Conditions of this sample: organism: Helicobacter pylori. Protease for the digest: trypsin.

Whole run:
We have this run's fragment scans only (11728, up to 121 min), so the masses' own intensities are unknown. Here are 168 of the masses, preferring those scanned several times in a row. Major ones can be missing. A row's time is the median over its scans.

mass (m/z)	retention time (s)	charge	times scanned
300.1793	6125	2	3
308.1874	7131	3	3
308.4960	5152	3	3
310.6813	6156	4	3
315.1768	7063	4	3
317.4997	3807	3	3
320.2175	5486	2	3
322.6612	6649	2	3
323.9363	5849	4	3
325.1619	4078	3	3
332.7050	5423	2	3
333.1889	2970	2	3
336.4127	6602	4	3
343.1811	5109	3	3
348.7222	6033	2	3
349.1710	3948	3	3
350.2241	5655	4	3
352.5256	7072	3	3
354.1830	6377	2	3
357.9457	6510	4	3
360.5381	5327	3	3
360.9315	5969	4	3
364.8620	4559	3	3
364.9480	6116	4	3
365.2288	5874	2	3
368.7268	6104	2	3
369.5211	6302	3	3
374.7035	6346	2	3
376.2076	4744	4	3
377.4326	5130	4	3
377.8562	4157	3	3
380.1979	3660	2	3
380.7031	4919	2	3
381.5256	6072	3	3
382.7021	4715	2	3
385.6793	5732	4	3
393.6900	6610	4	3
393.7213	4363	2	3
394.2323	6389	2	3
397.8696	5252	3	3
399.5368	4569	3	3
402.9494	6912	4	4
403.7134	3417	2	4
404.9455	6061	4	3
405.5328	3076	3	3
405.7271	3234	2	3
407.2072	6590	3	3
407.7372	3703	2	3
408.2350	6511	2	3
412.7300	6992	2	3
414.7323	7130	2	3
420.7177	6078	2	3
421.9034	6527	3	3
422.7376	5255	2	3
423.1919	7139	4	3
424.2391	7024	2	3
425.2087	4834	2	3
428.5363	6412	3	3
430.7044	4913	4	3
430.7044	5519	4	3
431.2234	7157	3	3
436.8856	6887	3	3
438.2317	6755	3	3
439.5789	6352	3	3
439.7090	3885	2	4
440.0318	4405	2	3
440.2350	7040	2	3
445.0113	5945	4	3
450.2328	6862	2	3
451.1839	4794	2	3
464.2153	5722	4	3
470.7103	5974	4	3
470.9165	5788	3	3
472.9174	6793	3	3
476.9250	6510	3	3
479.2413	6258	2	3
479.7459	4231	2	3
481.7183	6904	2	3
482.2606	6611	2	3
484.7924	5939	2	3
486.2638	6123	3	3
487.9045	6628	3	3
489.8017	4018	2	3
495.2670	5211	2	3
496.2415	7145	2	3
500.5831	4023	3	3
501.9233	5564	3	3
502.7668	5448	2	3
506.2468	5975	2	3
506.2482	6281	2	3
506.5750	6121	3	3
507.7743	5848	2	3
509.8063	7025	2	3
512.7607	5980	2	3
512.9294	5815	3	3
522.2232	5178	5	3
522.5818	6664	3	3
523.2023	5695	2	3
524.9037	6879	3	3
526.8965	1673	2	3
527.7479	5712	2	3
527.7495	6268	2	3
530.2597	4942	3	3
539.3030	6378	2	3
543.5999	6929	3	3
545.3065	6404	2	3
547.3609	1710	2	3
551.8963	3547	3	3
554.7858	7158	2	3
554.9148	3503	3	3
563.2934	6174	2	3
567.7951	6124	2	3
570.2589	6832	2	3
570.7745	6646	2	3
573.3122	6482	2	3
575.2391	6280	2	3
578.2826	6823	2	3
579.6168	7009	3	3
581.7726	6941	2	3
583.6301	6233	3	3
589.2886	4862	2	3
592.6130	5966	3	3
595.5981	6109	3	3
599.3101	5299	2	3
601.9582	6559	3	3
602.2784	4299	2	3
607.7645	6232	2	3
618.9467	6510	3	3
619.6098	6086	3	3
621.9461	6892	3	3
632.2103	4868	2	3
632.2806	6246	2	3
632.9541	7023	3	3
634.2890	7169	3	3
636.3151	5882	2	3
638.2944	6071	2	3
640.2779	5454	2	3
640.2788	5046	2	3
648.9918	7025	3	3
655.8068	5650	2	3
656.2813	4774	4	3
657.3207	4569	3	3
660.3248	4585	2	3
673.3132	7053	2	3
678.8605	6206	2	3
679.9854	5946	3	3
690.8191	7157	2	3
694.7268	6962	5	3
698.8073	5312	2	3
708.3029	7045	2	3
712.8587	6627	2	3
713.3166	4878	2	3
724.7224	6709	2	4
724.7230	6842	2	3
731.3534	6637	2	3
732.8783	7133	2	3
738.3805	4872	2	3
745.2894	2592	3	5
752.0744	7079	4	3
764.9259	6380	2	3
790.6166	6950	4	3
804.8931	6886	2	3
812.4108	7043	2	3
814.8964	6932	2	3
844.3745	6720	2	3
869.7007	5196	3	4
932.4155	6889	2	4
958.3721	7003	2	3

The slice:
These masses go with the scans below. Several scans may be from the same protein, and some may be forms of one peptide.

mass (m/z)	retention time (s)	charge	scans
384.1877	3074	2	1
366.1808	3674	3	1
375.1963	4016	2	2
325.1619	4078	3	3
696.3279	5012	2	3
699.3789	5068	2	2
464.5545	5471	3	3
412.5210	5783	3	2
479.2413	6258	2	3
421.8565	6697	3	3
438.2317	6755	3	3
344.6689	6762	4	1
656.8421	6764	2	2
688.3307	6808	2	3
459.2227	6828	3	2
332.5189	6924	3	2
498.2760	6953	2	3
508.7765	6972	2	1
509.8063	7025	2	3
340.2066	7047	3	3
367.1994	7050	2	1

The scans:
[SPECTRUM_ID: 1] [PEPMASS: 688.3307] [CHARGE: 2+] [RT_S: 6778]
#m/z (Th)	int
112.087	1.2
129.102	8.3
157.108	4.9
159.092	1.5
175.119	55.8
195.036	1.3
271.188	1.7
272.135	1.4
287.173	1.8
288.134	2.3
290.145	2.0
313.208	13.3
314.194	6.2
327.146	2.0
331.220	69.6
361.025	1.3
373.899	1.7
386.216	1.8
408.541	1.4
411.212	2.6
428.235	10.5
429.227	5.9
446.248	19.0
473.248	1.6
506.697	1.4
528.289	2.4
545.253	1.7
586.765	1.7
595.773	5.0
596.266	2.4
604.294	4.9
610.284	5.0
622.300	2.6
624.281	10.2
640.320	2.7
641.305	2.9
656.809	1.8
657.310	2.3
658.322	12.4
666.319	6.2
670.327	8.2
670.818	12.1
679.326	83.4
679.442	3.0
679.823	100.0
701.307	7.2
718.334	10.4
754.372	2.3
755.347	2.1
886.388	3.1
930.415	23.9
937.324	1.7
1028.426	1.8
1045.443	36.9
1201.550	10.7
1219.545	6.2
First choice: KGTWMNPDDRR
Confidence in the match: 99%
Explained peaks:
y1 175.119
y2 331.220
y3 446.248
y5 658.322
y8(2+) 545.253
y9(2+) 595.773
y10(2+) 624.281
b3 287.173
b4 473.248
b5 604.294
b6 718.334
b8 930.415
b9 1045.443
b10 1201.550
y1-H2O 157.108
y2-H2O 313.208
y2-NH3 314.194
y3-H2O 428.235
y3-NH3 429.227
y5-H2O 640.320
y5-NH3 641.305
y6-H2O 754.372
y6-NH3 755.347
y7-NH3 886.388
y9-H2O(2+) 586.765
b6-NH3 701.307
b9-NH3 1028.426
precursor-H2O(2+) 679.326
precursor-NH3(2+) 679.823
int. DR 272.135
int. TW 288.134
R-NH3 immonium 112.087
W immonium 159.092

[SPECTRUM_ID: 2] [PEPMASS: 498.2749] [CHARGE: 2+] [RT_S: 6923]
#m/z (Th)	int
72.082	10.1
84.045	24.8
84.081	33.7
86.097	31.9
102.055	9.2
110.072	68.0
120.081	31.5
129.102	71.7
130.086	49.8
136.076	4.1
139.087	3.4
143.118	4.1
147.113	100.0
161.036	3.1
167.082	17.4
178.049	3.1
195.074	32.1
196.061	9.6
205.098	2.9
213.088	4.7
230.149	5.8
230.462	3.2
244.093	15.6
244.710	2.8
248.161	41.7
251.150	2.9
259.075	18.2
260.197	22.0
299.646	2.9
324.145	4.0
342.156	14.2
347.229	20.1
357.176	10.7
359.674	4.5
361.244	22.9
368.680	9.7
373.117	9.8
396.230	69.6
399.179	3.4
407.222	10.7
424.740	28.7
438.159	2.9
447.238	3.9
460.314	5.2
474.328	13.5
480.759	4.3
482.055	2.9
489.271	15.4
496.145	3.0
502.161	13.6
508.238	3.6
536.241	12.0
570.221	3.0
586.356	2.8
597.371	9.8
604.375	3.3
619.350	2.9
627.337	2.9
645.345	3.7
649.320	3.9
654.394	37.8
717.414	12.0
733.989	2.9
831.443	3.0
First choice: FGHGHLSLK
Confidence in the match: 99%
Explained peaks:
y1 147.113
y2 260.197
y3 347.229
y4 460.314
y5 597.371
y6 654.394
y7(2+) 396.230
y8(2+) 424.740
b2 205.098
b3 342.156
b4 399.179
b5 536.241
b6 649.320
b7(2+) 368.680
y1-H2O 129.102
y1-NH3 130.086
y8-NH3 831.443
b3-H2O 324.145
b7-H2O(2+) 359.674
a5 508.238
precursor-H2O(2+) 489.271
int. HL 251.150
K-NH3 immonium 84.081
L/I immonium 86.097
H immonium 110.072
F immonium 120.081

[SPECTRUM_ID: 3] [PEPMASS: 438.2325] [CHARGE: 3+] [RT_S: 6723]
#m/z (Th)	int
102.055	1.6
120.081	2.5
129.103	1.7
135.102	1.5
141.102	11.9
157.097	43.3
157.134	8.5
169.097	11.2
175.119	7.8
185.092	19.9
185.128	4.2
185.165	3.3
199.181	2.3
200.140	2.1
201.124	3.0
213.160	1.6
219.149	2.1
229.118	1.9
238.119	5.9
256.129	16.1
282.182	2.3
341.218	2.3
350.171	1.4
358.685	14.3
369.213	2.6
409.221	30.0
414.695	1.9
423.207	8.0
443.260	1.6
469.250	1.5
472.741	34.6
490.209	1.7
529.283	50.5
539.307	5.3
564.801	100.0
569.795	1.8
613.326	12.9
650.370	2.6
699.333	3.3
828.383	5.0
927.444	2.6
First choice: SPALVEC[+57.0215]PQRR
Confidence in the match: 99%
Explained peaks:
y1 175.119
y5(2+) 358.685
y6(2+) 423.207
y7(2+) 472.741
y8(2+) 529.283
y9(2+) 564.801
y10(2+) 613.326
y10(3+) 409.221
b2 185.092
b3 256.129
b4 369.213
y4-NH3 539.307
y5-NH3 699.333
y5-NH3(2+) 350.171
y6-NH3 828.383
y6-NH3(2+) 414.695
y7-NH3 927.444
b3-H2O 238.119
a2 157.097
a4 341.218
int. PA-CO 141.102
int. AL-CO 157.134
int. PA 169.097
int. AL 185.128
int. LV-CO 185.165
int. VE-CO 201.124
int. LV 213.160
int. VE 229.118
int. PAL 282.182
E immonium 102.055

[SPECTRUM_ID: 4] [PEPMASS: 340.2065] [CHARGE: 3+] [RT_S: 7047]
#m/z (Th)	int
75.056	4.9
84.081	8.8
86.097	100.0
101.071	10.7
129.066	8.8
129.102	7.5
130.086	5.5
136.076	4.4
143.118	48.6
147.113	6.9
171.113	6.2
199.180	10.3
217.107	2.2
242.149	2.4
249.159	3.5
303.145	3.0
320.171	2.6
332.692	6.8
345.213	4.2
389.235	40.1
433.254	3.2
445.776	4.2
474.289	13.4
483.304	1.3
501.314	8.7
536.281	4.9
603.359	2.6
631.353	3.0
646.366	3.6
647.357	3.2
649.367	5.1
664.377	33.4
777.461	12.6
First choice: AGIIYRPTK
Confidence in the match: 99%
Explained peaks:
y1 147.113
y3 345.213
y4 501.314
y5 664.377
y5(2+) 332.692
y6 777.461
y6(2+) 389.235
y7(2+) 445.776
y8(2+) 474.289
b2 129.066
b3 242.149
y1-H2O 129.102
y1-NH3 130.086
y4-H2O 483.304
y5-H2O 646.366
y5-NH3 647.357
a2 101.071
int. GI-CO 143.118
int. GI 171.113
int. YR 320.171
int. IYR 433.254
K-NH3 immonium 84.081
L/I immonium 86.097
Y immonium 136.076

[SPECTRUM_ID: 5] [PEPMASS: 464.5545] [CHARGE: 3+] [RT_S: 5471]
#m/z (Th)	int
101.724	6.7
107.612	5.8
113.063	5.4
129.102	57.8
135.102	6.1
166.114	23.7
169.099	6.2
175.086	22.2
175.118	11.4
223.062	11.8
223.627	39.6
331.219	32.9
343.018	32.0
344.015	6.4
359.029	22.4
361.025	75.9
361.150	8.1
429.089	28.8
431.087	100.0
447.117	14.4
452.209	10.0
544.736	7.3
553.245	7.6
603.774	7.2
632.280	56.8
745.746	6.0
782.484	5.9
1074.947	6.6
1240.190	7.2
Against scan 1, this peptide measures about 15.99 Da heavier. The peaks in common include that scan's y1 and y2. Moved by the same mass, divided by the ion's charge: scan 1's y8(2+) to 553.245, y9(2+) to 603.774, y10(2+) to 632.280.
First choice: KGTWM[+15.9949]NPDDRR
Confidence in the match: 95%
Alternatives: KGTW[+15.9949]MNPDDRR, 5%
Positional isomers that this scan does not fully resolve.
Explained peaks, assuming the first:
y1 175.118
y2 331.219
y2(2+) 166.114
y3(2+) 223.627
y8(2+) 553.245
y9(2+) 603.774
y10(2+) 632.280
y8-NH3(2+) 544.736
b2-NH3 169.099

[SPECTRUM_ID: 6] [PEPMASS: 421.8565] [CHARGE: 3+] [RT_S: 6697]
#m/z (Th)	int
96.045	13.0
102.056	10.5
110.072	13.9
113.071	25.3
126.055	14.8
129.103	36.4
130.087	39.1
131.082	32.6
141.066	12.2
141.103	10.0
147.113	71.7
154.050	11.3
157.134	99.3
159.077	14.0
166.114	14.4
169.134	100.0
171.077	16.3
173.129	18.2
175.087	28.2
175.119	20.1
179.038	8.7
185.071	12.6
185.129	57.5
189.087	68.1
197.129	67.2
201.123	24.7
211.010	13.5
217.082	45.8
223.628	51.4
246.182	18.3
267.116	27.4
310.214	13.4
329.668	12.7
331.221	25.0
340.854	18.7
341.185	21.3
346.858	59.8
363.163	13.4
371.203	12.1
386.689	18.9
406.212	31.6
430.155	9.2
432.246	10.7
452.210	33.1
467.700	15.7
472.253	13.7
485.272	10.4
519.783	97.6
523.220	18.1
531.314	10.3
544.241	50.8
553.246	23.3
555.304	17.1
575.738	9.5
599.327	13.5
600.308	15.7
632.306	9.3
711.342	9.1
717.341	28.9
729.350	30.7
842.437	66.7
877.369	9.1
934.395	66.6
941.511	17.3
Against scan 5, the neutral mass is about 128.09 Da lighter. The peaks in common include that scan's y1, y2, y2(2+), y3(2+) and y8(2+).
First choice: GTWM[+15.9949]NPDDRR
Confidence in the match: 80%
Alternatives: GTW[+15.9949]MNPDDRR, 15%
Positional isomers that this scan does not fully resolve.
Explained peaks, assuming the first:
y1 175.119
y2 331.221
y2(2+) 166.114
y3(2+) 223.628
y5(2+) 329.668
y6(2+) 386.689
y8(2+) 553.246
b2 159.077
b2-H2O 141.066
a2 131.082

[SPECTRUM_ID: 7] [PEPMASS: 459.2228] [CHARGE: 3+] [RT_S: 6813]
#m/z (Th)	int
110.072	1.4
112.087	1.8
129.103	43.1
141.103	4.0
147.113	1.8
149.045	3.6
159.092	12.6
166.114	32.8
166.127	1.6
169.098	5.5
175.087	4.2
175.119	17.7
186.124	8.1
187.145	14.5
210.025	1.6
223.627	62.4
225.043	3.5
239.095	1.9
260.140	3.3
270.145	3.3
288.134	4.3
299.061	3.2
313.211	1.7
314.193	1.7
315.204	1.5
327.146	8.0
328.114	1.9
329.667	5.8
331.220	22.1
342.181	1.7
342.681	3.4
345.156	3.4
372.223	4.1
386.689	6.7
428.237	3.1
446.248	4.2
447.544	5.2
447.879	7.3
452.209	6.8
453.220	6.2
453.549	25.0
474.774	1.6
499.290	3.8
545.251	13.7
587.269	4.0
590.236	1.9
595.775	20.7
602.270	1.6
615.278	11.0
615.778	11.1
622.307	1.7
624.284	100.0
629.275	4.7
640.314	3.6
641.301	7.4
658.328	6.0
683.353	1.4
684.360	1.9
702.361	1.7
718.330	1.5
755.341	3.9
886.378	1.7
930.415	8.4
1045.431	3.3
Same neutral mass as scan 1, in a different charge state. Recurring here: scan 1's b8, y1, y2, y3, y5, y8(2+), y9(2+) and y10(2+).
First choice: KGTWMNPDDRR
Confidence in the match: 99%
Explained peaks:
y1 175.119
y2 331.220
y2(2+) 166.114
y3 446.248
y3(2+) 223.627
y5 658.328
y5(2+) 329.667
y6(2+) 386.689
y7(2+) 452.209
y8(2+) 545.251
y9(2+) 595.775
y10(2+) 624.284
b2 186.124
b6 718.330
b8 930.415
y2-H2O 313.211
y2-NH3 314.193
y3-H2O 428.237
y5-H2O 640.314
y5-NH3 641.301
y6-NH3 755.341
y7-NH3 886.378
y10-H2O(2+) 615.278
b2-NH3 169.098
b3-NH3 270.145
b5-NH3 587.269
precursor-H2O(3+) 453.220
precursor-NH3(3+) 453.549
int. TW-CO 260.140
int. TW 288.134
int. GTW-H2O 327.146
int. PDD 328.114
int. GTW 345.156
R-NH3 immonium 112.087
W immonium 159.092
y10-H2O(2+)+i 615.778

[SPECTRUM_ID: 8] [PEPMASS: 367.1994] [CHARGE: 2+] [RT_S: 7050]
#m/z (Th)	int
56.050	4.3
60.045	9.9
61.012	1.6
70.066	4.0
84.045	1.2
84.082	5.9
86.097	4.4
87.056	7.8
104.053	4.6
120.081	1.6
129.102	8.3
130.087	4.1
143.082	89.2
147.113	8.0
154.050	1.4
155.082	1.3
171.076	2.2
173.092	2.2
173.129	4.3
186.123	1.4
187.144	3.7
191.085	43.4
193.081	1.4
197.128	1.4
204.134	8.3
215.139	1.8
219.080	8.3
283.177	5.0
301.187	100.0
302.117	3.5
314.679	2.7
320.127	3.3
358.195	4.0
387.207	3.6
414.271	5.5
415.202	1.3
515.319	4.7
First choice: SMTIPGK
Confidence in the match: 99%
Explained peaks:
y1 147.113
y2 204.134
y3 301.187
y4 414.271
y5 515.319
b2 219.080
b3 320.127
y1-H2O 129.102
y1-NH3 130.087
y2-H2O 186.123
y3-H2O 283.177
y6-H2O(2+) 314.679
b3-H2O 302.117
b4-H2O 415.202
a1 60.045
a2 191.085
precursor-H2O(2+) 358.195
int. PG 155.082
int. TI-CO 187.144
int. TI-H2O 197.128
int. TI 215.139
P immonium 70.066
K-NH3 immonium 84.082
L/I immonium 86.097
M immonium 104.053

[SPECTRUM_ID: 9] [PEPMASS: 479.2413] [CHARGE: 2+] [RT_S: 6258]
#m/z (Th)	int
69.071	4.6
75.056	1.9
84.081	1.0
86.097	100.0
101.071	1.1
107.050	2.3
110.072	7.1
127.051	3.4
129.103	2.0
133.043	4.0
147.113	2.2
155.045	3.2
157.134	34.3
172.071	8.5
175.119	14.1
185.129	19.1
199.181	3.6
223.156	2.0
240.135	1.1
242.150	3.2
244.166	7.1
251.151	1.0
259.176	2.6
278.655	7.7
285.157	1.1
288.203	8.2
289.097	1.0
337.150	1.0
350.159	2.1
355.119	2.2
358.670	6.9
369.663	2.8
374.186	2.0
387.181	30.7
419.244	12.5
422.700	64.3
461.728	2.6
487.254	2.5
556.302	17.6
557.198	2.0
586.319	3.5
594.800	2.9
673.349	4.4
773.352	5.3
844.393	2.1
First choice: IAGC[+57.0215]HMIR
Confidence in the match: 99%
Explained peaks:
y1 175.119
y2 288.203
y3 419.244
y4 556.302
y4(2+) 278.655
y5(2+) 358.670
y6 773.352
y6(2+) 387.181
y7 844.393
y7(2+) 422.700
b2 185.129
b3 242.150
y5-NH3(2+) 350.159
a2 157.134
int. AGC[+57.0215] 289.097
int. GC[+57.0215]H 355.119
L/I immonium 86.097
H immonium 110.072
C(cam) immonium 133.043

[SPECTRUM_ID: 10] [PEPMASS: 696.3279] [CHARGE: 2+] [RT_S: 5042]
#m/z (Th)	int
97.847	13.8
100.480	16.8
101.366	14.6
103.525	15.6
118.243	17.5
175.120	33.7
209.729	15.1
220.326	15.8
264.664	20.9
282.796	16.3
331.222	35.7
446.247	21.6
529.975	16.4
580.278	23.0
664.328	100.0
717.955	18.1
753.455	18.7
Compared with scan 1, this peptide measures about 15.99 Da heavier. Shared peaks include that scan's y1, y2 and y3.
First choice: KGTWM[+15.9949]NPDDRR
Confidence in the match: 90%
Explained peaks:
y1 175.120
y2 331.222
y3 446.247
precursor-CH4SO(2+) 664.328

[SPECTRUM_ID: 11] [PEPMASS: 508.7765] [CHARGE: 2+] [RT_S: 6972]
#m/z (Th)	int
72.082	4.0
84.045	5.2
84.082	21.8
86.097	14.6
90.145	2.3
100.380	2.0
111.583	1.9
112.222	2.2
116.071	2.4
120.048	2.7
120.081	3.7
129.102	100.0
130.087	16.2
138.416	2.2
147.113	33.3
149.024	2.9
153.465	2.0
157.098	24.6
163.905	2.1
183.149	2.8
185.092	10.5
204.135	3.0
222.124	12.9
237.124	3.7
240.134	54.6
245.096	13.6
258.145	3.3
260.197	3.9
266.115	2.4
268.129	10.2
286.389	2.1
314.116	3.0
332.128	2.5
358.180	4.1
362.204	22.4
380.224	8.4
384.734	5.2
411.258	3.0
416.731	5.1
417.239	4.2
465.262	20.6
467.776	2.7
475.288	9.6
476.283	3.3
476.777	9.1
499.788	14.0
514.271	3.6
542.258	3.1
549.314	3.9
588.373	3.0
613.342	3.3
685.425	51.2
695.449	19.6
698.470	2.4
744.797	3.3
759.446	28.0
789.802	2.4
First choice: SPM[+15.9949]PLISQK
Confidence in the match: 99%
Explained peaks:
y1 147.113
y3 362.204
y4 475.288
y5 588.373
y6 685.425
y7(2+) 416.731
y8(2+) 465.262
b2 185.092
b3 332.128
y1-H2O 129.102
y1-NH3 130.087
y2-NH3 258.145
y7-CH4SO(2+) 384.734
b3-CH4SO 268.129
b3-H2O 314.116
a2 157.098
precursor-CH4SO(2+) 476.777
int. M[+15.9949]PL 358.180
int. PLIS 411.258
Q-NH3 immonium 84.045
K-NH3 immonium 84.082
L/I immonium 86.097

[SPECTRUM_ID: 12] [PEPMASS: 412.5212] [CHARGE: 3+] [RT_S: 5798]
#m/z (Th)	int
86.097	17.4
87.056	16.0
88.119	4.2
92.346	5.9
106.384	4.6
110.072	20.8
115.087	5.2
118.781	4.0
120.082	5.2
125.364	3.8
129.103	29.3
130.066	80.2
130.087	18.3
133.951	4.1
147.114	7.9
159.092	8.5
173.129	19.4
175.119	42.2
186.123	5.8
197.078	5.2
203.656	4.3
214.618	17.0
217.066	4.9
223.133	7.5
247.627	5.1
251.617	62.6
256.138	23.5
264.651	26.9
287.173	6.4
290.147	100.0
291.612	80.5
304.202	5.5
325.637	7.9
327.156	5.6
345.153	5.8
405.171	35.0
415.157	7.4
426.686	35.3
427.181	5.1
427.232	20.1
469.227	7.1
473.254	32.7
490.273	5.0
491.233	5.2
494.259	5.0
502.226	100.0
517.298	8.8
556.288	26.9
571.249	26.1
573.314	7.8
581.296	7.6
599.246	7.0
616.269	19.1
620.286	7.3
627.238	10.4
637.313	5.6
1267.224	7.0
Compared with scan 1, this peptide measures about 140.11 Da lighter. Recurring here: that scan's b3, b4 and y1.
First choice: KGTWM[+15.9949]NPDDR
Confidence in the match: 99%
Explained peaks:
y1 175.119
y2 290.147
y3 405.171
y4 502.226
y4(2+) 251.617
y5 616.269
b2 186.123
b3 287.173
b4 473.254
b5 620.286
y5-NH3 599.246
b5-CH4SO 556.288
N immonium 87.056
W immonium 159.092

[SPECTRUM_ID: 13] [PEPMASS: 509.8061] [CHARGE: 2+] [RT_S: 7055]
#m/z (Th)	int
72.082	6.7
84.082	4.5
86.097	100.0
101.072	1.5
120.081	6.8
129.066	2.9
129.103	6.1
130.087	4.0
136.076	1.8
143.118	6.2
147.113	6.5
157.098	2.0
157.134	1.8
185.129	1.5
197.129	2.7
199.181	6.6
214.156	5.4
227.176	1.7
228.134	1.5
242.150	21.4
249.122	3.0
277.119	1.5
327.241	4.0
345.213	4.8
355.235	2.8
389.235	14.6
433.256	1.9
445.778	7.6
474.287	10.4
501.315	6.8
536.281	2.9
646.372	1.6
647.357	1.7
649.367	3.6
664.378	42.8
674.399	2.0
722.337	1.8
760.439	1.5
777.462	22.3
Same neutral mass as scan 4, in a different charge state and at about the same time. The peaks in common include scan 4's y1, y3, y4, y5, y6, y6(2+), y7(2+) and y8(2+).
First choice: AGIIYRPTK
Confidence in the match: 99%
Explained peaks:
y1 147.113
y3 345.213
y4 501.315
y5 664.378
y6 777.462
y6(2+) 389.235
y7(2+) 445.778
y8(2+) 474.287
b2 129.066
b3 242.150
b4 355.235
b6 674.399
y1-H2O 129.103
y1-NH3 130.087
y5-H2O 646.372
y5-NH3 647.357
y6-NH3 760.439
a2 101.072
a3 214.156
a4 327.241
int. II-CO 199.181
int. II 227.176
int. IYR 433.256
K-NH3 immonium 84.082
L/I immonium 86.097
Y immonium 136.076

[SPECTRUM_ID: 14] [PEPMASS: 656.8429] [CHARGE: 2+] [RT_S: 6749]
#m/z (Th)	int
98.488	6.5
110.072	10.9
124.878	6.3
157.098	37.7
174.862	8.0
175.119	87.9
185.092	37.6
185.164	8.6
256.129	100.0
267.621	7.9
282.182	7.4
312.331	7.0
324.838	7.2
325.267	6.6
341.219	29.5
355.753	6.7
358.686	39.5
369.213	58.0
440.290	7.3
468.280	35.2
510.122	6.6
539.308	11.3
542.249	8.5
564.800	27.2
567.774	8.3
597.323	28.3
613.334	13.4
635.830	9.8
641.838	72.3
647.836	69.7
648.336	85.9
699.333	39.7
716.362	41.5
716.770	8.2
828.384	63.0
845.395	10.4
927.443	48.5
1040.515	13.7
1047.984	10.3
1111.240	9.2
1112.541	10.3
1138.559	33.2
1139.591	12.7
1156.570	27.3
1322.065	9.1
The same neutral mass as scan 3, at another charge and at about the same time. Shared peaks include scan 3's b2, b3, b4, y1, y5(2+), y9(2+) and y10(2+).
First choice: SPALVEC[+57.0215]PQRR
Confidence in the match: 99%
Explained peaks:
y1 175.119
y5 716.362
y5(2+) 358.686
y6 845.395
y9(2+) 564.800
y10(2+) 613.334
b2 185.092
b3 256.129
b4 369.213
b5 468.280
b6 597.323
b10 1138.559
y4-NH3 539.308
y5-NH3 699.333
y6-NH3 828.384
y7-NH3 927.443
a2 157.098
a4 341.219
a5 440.290
precursor-H2O(2+) 647.836
precursor-NH3(2+) 648.336
int. PAL 282.182
int. C[+57.0215]PQR 542.249

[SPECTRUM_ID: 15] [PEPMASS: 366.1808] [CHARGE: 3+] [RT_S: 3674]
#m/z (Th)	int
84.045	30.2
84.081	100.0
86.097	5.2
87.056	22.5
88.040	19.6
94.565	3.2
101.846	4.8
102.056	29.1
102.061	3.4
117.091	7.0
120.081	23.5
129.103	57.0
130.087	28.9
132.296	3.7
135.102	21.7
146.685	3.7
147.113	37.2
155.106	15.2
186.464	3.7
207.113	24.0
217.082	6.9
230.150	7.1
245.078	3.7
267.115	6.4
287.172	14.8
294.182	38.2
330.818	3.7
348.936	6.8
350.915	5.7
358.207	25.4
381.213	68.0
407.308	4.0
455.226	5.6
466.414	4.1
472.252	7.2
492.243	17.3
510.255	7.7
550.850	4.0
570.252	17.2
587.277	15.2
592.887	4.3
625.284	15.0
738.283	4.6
First choice: KTGANDESFK
Confidence in the match: 99%
Explained peaks:
y1 147.113
y2 294.182
y3 381.213
y4 510.255
y5 625.284
b2 230.150
b3 287.172
b4 358.207
b5 472.252
b6 587.277
y1-H2O 129.103
y1-NH3 130.087
y4-H2O 492.243
b5-NH3 455.226
b6-NH3 570.252
int. ES 217.082
int. DE 245.078
E-H2O immonium 84.045
K-NH3 immonium 84.081
N immonium 87.056
D immonium 88.040
E immonium 102.056
F immonium 120.081

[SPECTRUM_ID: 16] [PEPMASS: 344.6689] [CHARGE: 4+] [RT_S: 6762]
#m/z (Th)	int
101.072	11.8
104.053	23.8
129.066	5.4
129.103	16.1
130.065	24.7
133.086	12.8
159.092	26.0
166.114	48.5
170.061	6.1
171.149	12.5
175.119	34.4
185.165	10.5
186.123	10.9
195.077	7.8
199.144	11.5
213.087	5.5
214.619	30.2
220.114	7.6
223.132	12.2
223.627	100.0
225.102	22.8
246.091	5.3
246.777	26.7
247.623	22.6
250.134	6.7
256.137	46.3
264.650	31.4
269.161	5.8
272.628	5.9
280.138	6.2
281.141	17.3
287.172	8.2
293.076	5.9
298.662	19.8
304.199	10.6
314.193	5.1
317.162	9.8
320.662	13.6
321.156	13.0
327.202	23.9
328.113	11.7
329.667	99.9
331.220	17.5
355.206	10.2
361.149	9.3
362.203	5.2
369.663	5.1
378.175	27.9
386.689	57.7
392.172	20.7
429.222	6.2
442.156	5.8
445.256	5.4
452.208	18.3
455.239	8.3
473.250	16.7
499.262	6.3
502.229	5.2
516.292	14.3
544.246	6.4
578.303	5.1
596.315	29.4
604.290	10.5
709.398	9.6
The same neutral mass as scan 7, at another charge. Shared peaks include that scan's b2, y1, y2, y2(2+), y3(2+), y5(2+), y6(2+) and y7(2+).
First choice: KGTWMNPDDRR
Confidence in the match: 99%
Explained peaks:
y1 175.119
y2 331.220
y2(2+) 166.114
y3(2+) 223.627
y4(2+) 281.141
y5(2+) 329.667
y5(3+) 220.114
y6(2+) 386.689
y7(2+) 452.208
b2 186.123
b3 287.172
b4 473.250
b5 604.290
y2-NH3 314.193
y3-NH3 429.222
y4-NH3 544.246
y4-NH3(2+) 272.628
y5-H2O(2+) 320.662
y5-NH3(2+) 321.156
y6-NH3(2+) 378.175
b3-H2O 269.161
b4-H2O 455.239
a4 445.256
int. PD 213.087
int. MN 246.091
int. PDD 328.113
int. NPDD 442.156
M immonium 104.053
W immonium 159.092

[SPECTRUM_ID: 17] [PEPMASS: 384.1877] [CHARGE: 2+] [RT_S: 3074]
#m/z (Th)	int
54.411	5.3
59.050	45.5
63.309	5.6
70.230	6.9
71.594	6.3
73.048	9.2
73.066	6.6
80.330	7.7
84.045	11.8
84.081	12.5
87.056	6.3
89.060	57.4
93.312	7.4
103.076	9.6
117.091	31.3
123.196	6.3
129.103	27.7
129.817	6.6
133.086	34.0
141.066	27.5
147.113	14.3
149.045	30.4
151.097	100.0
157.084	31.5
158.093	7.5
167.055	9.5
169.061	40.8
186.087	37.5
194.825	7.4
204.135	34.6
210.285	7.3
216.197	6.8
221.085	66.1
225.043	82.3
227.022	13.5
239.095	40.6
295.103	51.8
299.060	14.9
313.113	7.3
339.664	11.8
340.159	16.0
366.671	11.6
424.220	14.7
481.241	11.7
First choice: ANTGGYGK
Confidence in the match: 99%
Explained peaks:
y1 147.113
y2 204.135
y4 424.220
y5 481.241
b2 186.087
y1-H2O 129.103
y7-H2O(2+) 339.664
y7-NH3(2+) 340.159
b2-NH3 169.061
a2 158.093
K-NH3 immonium 84.081
N immonium 87.056

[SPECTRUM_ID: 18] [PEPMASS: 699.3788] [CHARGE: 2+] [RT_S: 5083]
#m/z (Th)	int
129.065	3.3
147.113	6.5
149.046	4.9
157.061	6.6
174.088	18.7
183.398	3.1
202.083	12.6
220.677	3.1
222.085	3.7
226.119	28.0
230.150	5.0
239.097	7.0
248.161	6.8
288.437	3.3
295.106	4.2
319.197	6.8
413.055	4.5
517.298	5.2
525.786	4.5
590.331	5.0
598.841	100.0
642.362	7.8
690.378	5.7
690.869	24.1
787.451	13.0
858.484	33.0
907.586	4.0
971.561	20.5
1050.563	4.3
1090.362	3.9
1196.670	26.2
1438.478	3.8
First choice: NSPQLANRPTATK
Confidence in the match: 99%
Explained peaks:
y1 147.113
y2 248.161
y3 319.197
y5 517.298
y7 787.451
y8 858.484
y9 971.561
y11 1196.670
y11(2+) 598.841
y12(2+) 642.362
b2 202.083
y2-H2O 230.150
y11-NH3(2+) 590.331
a2 174.088
precursor-H2O(2+) 690.378
precursor-NH3(2+) 690.869
int. PQ 226.119

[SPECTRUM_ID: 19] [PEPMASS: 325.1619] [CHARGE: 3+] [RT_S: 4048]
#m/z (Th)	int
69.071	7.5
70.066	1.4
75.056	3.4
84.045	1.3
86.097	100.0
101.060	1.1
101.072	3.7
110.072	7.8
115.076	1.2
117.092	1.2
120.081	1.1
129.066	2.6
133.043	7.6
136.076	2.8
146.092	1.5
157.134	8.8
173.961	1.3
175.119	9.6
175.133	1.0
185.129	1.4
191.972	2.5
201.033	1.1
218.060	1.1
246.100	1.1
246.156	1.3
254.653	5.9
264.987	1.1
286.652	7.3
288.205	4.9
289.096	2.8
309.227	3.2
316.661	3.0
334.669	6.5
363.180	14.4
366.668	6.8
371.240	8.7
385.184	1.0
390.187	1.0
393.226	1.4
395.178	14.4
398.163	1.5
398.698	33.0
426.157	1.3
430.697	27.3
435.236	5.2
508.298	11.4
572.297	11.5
Compared with scan 9, this peptide measures about 16.00 Da heavier. Shared peaks include that scan's b2, y1 and y2. Moved by the same mass, divided by the ion's charge: scan 9's y3 to 435.236, y4 to 572.297, y4(2+) to 286.652, y5(2+) to 366.668, y6(2+) to 395.178.
First choice: IAGC[+57.0215]HM[+15.9949]IR
Confidence in the match: 99%
Explained peaks:
y1 175.119
y2 288.205
y3 435.236
y4 572.297
y4(2+) 286.652
y5(2+) 366.668
y6(2+) 395.178
y7(2+) 430.697
b2 185.129
y3-CH4SO 371.240
y4-CH4SO 508.298
y4-CH4SO(2+) 254.653
y5-CH4SO(2+) 334.669
y6-CH4SO(2+) 363.180
y7-CH4SO(2+) 398.698
a2 157.134
int. AG-CO 101.072
int. AG 129.066
int. GC[+57.0215] 218.060
int. AGC[+57.0215] 289.096
int. AGC[+57.0215]H 426.157
L/I immonium 86.097
H immonium 110.072
C(cam) immonium 133.043

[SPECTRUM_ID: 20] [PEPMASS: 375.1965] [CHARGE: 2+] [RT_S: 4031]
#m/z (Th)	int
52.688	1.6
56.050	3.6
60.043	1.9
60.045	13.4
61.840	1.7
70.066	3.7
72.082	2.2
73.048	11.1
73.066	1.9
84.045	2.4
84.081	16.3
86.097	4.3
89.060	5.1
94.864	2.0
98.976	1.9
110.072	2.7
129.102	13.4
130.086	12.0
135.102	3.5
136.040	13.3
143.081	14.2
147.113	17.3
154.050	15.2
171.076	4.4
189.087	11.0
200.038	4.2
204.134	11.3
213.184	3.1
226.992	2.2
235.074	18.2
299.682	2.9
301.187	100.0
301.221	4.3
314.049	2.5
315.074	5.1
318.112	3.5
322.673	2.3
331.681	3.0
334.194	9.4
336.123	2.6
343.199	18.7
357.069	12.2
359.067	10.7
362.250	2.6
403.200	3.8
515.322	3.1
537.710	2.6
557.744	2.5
Compared with scan 8, the neutral mass is about 15.99 Da heavier. Recurring here: scan 8's y1, y2, y3 and y5. Moved by the same mass: scan 8's b2 to 235.074, b3 to 336.123.
First choice: SM[+15.9949]TIPGK
Confidence in the match: 99%
Explained peaks:
y1 147.113
y2 204.134
y3 301.187
y5 515.322
y6(2+) 331.681
b2 235.074
b3 336.123
y1-H2O 129.102
y1-NH3 130.086
y6-CH4SO(2+) 299.682
y6-H2O(2+) 322.673
b2-CH4SO 171.076
b3-H2O 318.112
a1 60.045
precursor-CH4SO(2+) 343.199
P immonium 70.066
K-NH3 immonium 84.081
L/I immonium 86.097

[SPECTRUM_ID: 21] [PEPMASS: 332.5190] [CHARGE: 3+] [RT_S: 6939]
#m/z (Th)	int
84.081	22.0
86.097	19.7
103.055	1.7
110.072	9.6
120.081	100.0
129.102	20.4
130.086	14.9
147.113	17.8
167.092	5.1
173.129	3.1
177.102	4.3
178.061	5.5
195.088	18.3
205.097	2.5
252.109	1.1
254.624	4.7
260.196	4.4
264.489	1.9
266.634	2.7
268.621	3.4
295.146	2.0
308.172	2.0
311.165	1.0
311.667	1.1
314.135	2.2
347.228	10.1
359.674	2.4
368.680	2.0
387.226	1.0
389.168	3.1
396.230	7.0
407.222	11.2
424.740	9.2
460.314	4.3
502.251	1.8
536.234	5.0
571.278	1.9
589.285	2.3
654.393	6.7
The same neutral mass as scan 2, at another charge and at about the same time. Shared peaks include that scan's b7(2+), y1, y2, y3, y4, y6, y7(2+) and y8(2+).
First choice: FGHGHLSLK
Confidence in the match: 99%
Explained peaks:
y1 147.113
y2 260.196
y3 347.228
y4 460.314
y6 654.393
y7(2+) 396.230
y7(3+) 264.489
y8(2+) 424.740
b2 205.097
b5 536.234
b5(2+) 268.621
b7(2+) 368.680
y1-H2O 129.102
y1-NH3 130.086
y7-H2O(2+) 387.226
b7-H2O(2+) 359.674
a2 177.102
int. GH-CO 167.092
int. GH 195.088
int. GHG 252.109
int. GHL 308.172
int. GHGH 389.168
K-NH3 immonium 84.081
L/I immonium 86.097
H immonium 110.072
F immonium 120.081

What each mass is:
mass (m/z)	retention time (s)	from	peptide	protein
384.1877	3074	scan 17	ANTGGYGK	Acetone carboxylase subunit alpha (A0A293S2I2)
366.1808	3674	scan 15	KTGANDESFK	Acetone carboxylase subunit alpha (A0A293S2I2)
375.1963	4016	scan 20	SM[+15.9949]TIPGK	Acetone carboxylase subunit alpha (A0A293S2I2)
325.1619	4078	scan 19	IAGC[+57.0215]HM[+15.9949]IR	Acetone carboxylase subunit alpha (A0A293S2I2)
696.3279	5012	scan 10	KGTWM[+15.9949]NPDDRR	Acetone carboxylase subunit alpha (A0A293S2I2)
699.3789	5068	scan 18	NSPQLANRPTATK	alpB
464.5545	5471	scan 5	KGTWM[+15.9949]NPDDRR (site uncertain)	Acetone carboxylase subunit alpha (A0A293S2I2)
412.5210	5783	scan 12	KGTWM[+15.9949]NPDDR	Acetone carboxylase subunit alpha (A0A293S2I2)
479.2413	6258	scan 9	IAGC[+57.0215]HMIR	Acetone carboxylase subunit alpha (A0A293S2I2)
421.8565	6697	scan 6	GTWM[+15.9949]NPDDRR (site uncertain)	Acetone carboxylase subunit alpha (A0A293S2I2)
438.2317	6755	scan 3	SPALVEC[+57.0215]PQRR	rpsL
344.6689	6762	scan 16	KGTWMNPDDRR	Acetone carboxylase subunit alpha (A0A293S2I2)
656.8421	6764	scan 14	SPALVEC[+57.0215]PQRR	rpsL
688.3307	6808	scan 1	KGTWMNPDDRR	Acetone carboxylase subunit alpha (A0A293S2I2)
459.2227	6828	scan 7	KGTWMNPDDRR	Acetone carboxylase subunit alpha (A0A293S2I2)
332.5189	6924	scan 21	FGHGHLSLK	Sialidase (A0A7K1P0K0)
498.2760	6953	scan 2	FGHGHLSLK	Sialidase (A0A7K1P0K0)
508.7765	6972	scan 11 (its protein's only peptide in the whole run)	SPM[+15.9949]PLISQK	proC (rests on one peptide)
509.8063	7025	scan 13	AGIIYRPTK	hofC
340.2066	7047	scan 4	AGIIYRPTK	hofC
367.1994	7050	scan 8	SMTIPGK	Acetone carboxylase subunit alpha (A0A293S2I2)

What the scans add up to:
- Scans 1, 5, 6, 7, 8, 9, 10, 12, 15, 16, 17, 19 and 20: 7 peptides of Acetone carboxylase subunit alpha (B0X64_08135, A0A293S2I2). These scans cover residues 192-201, 225-232, 268-274, 371-381 and 493-500 of its 765 residues.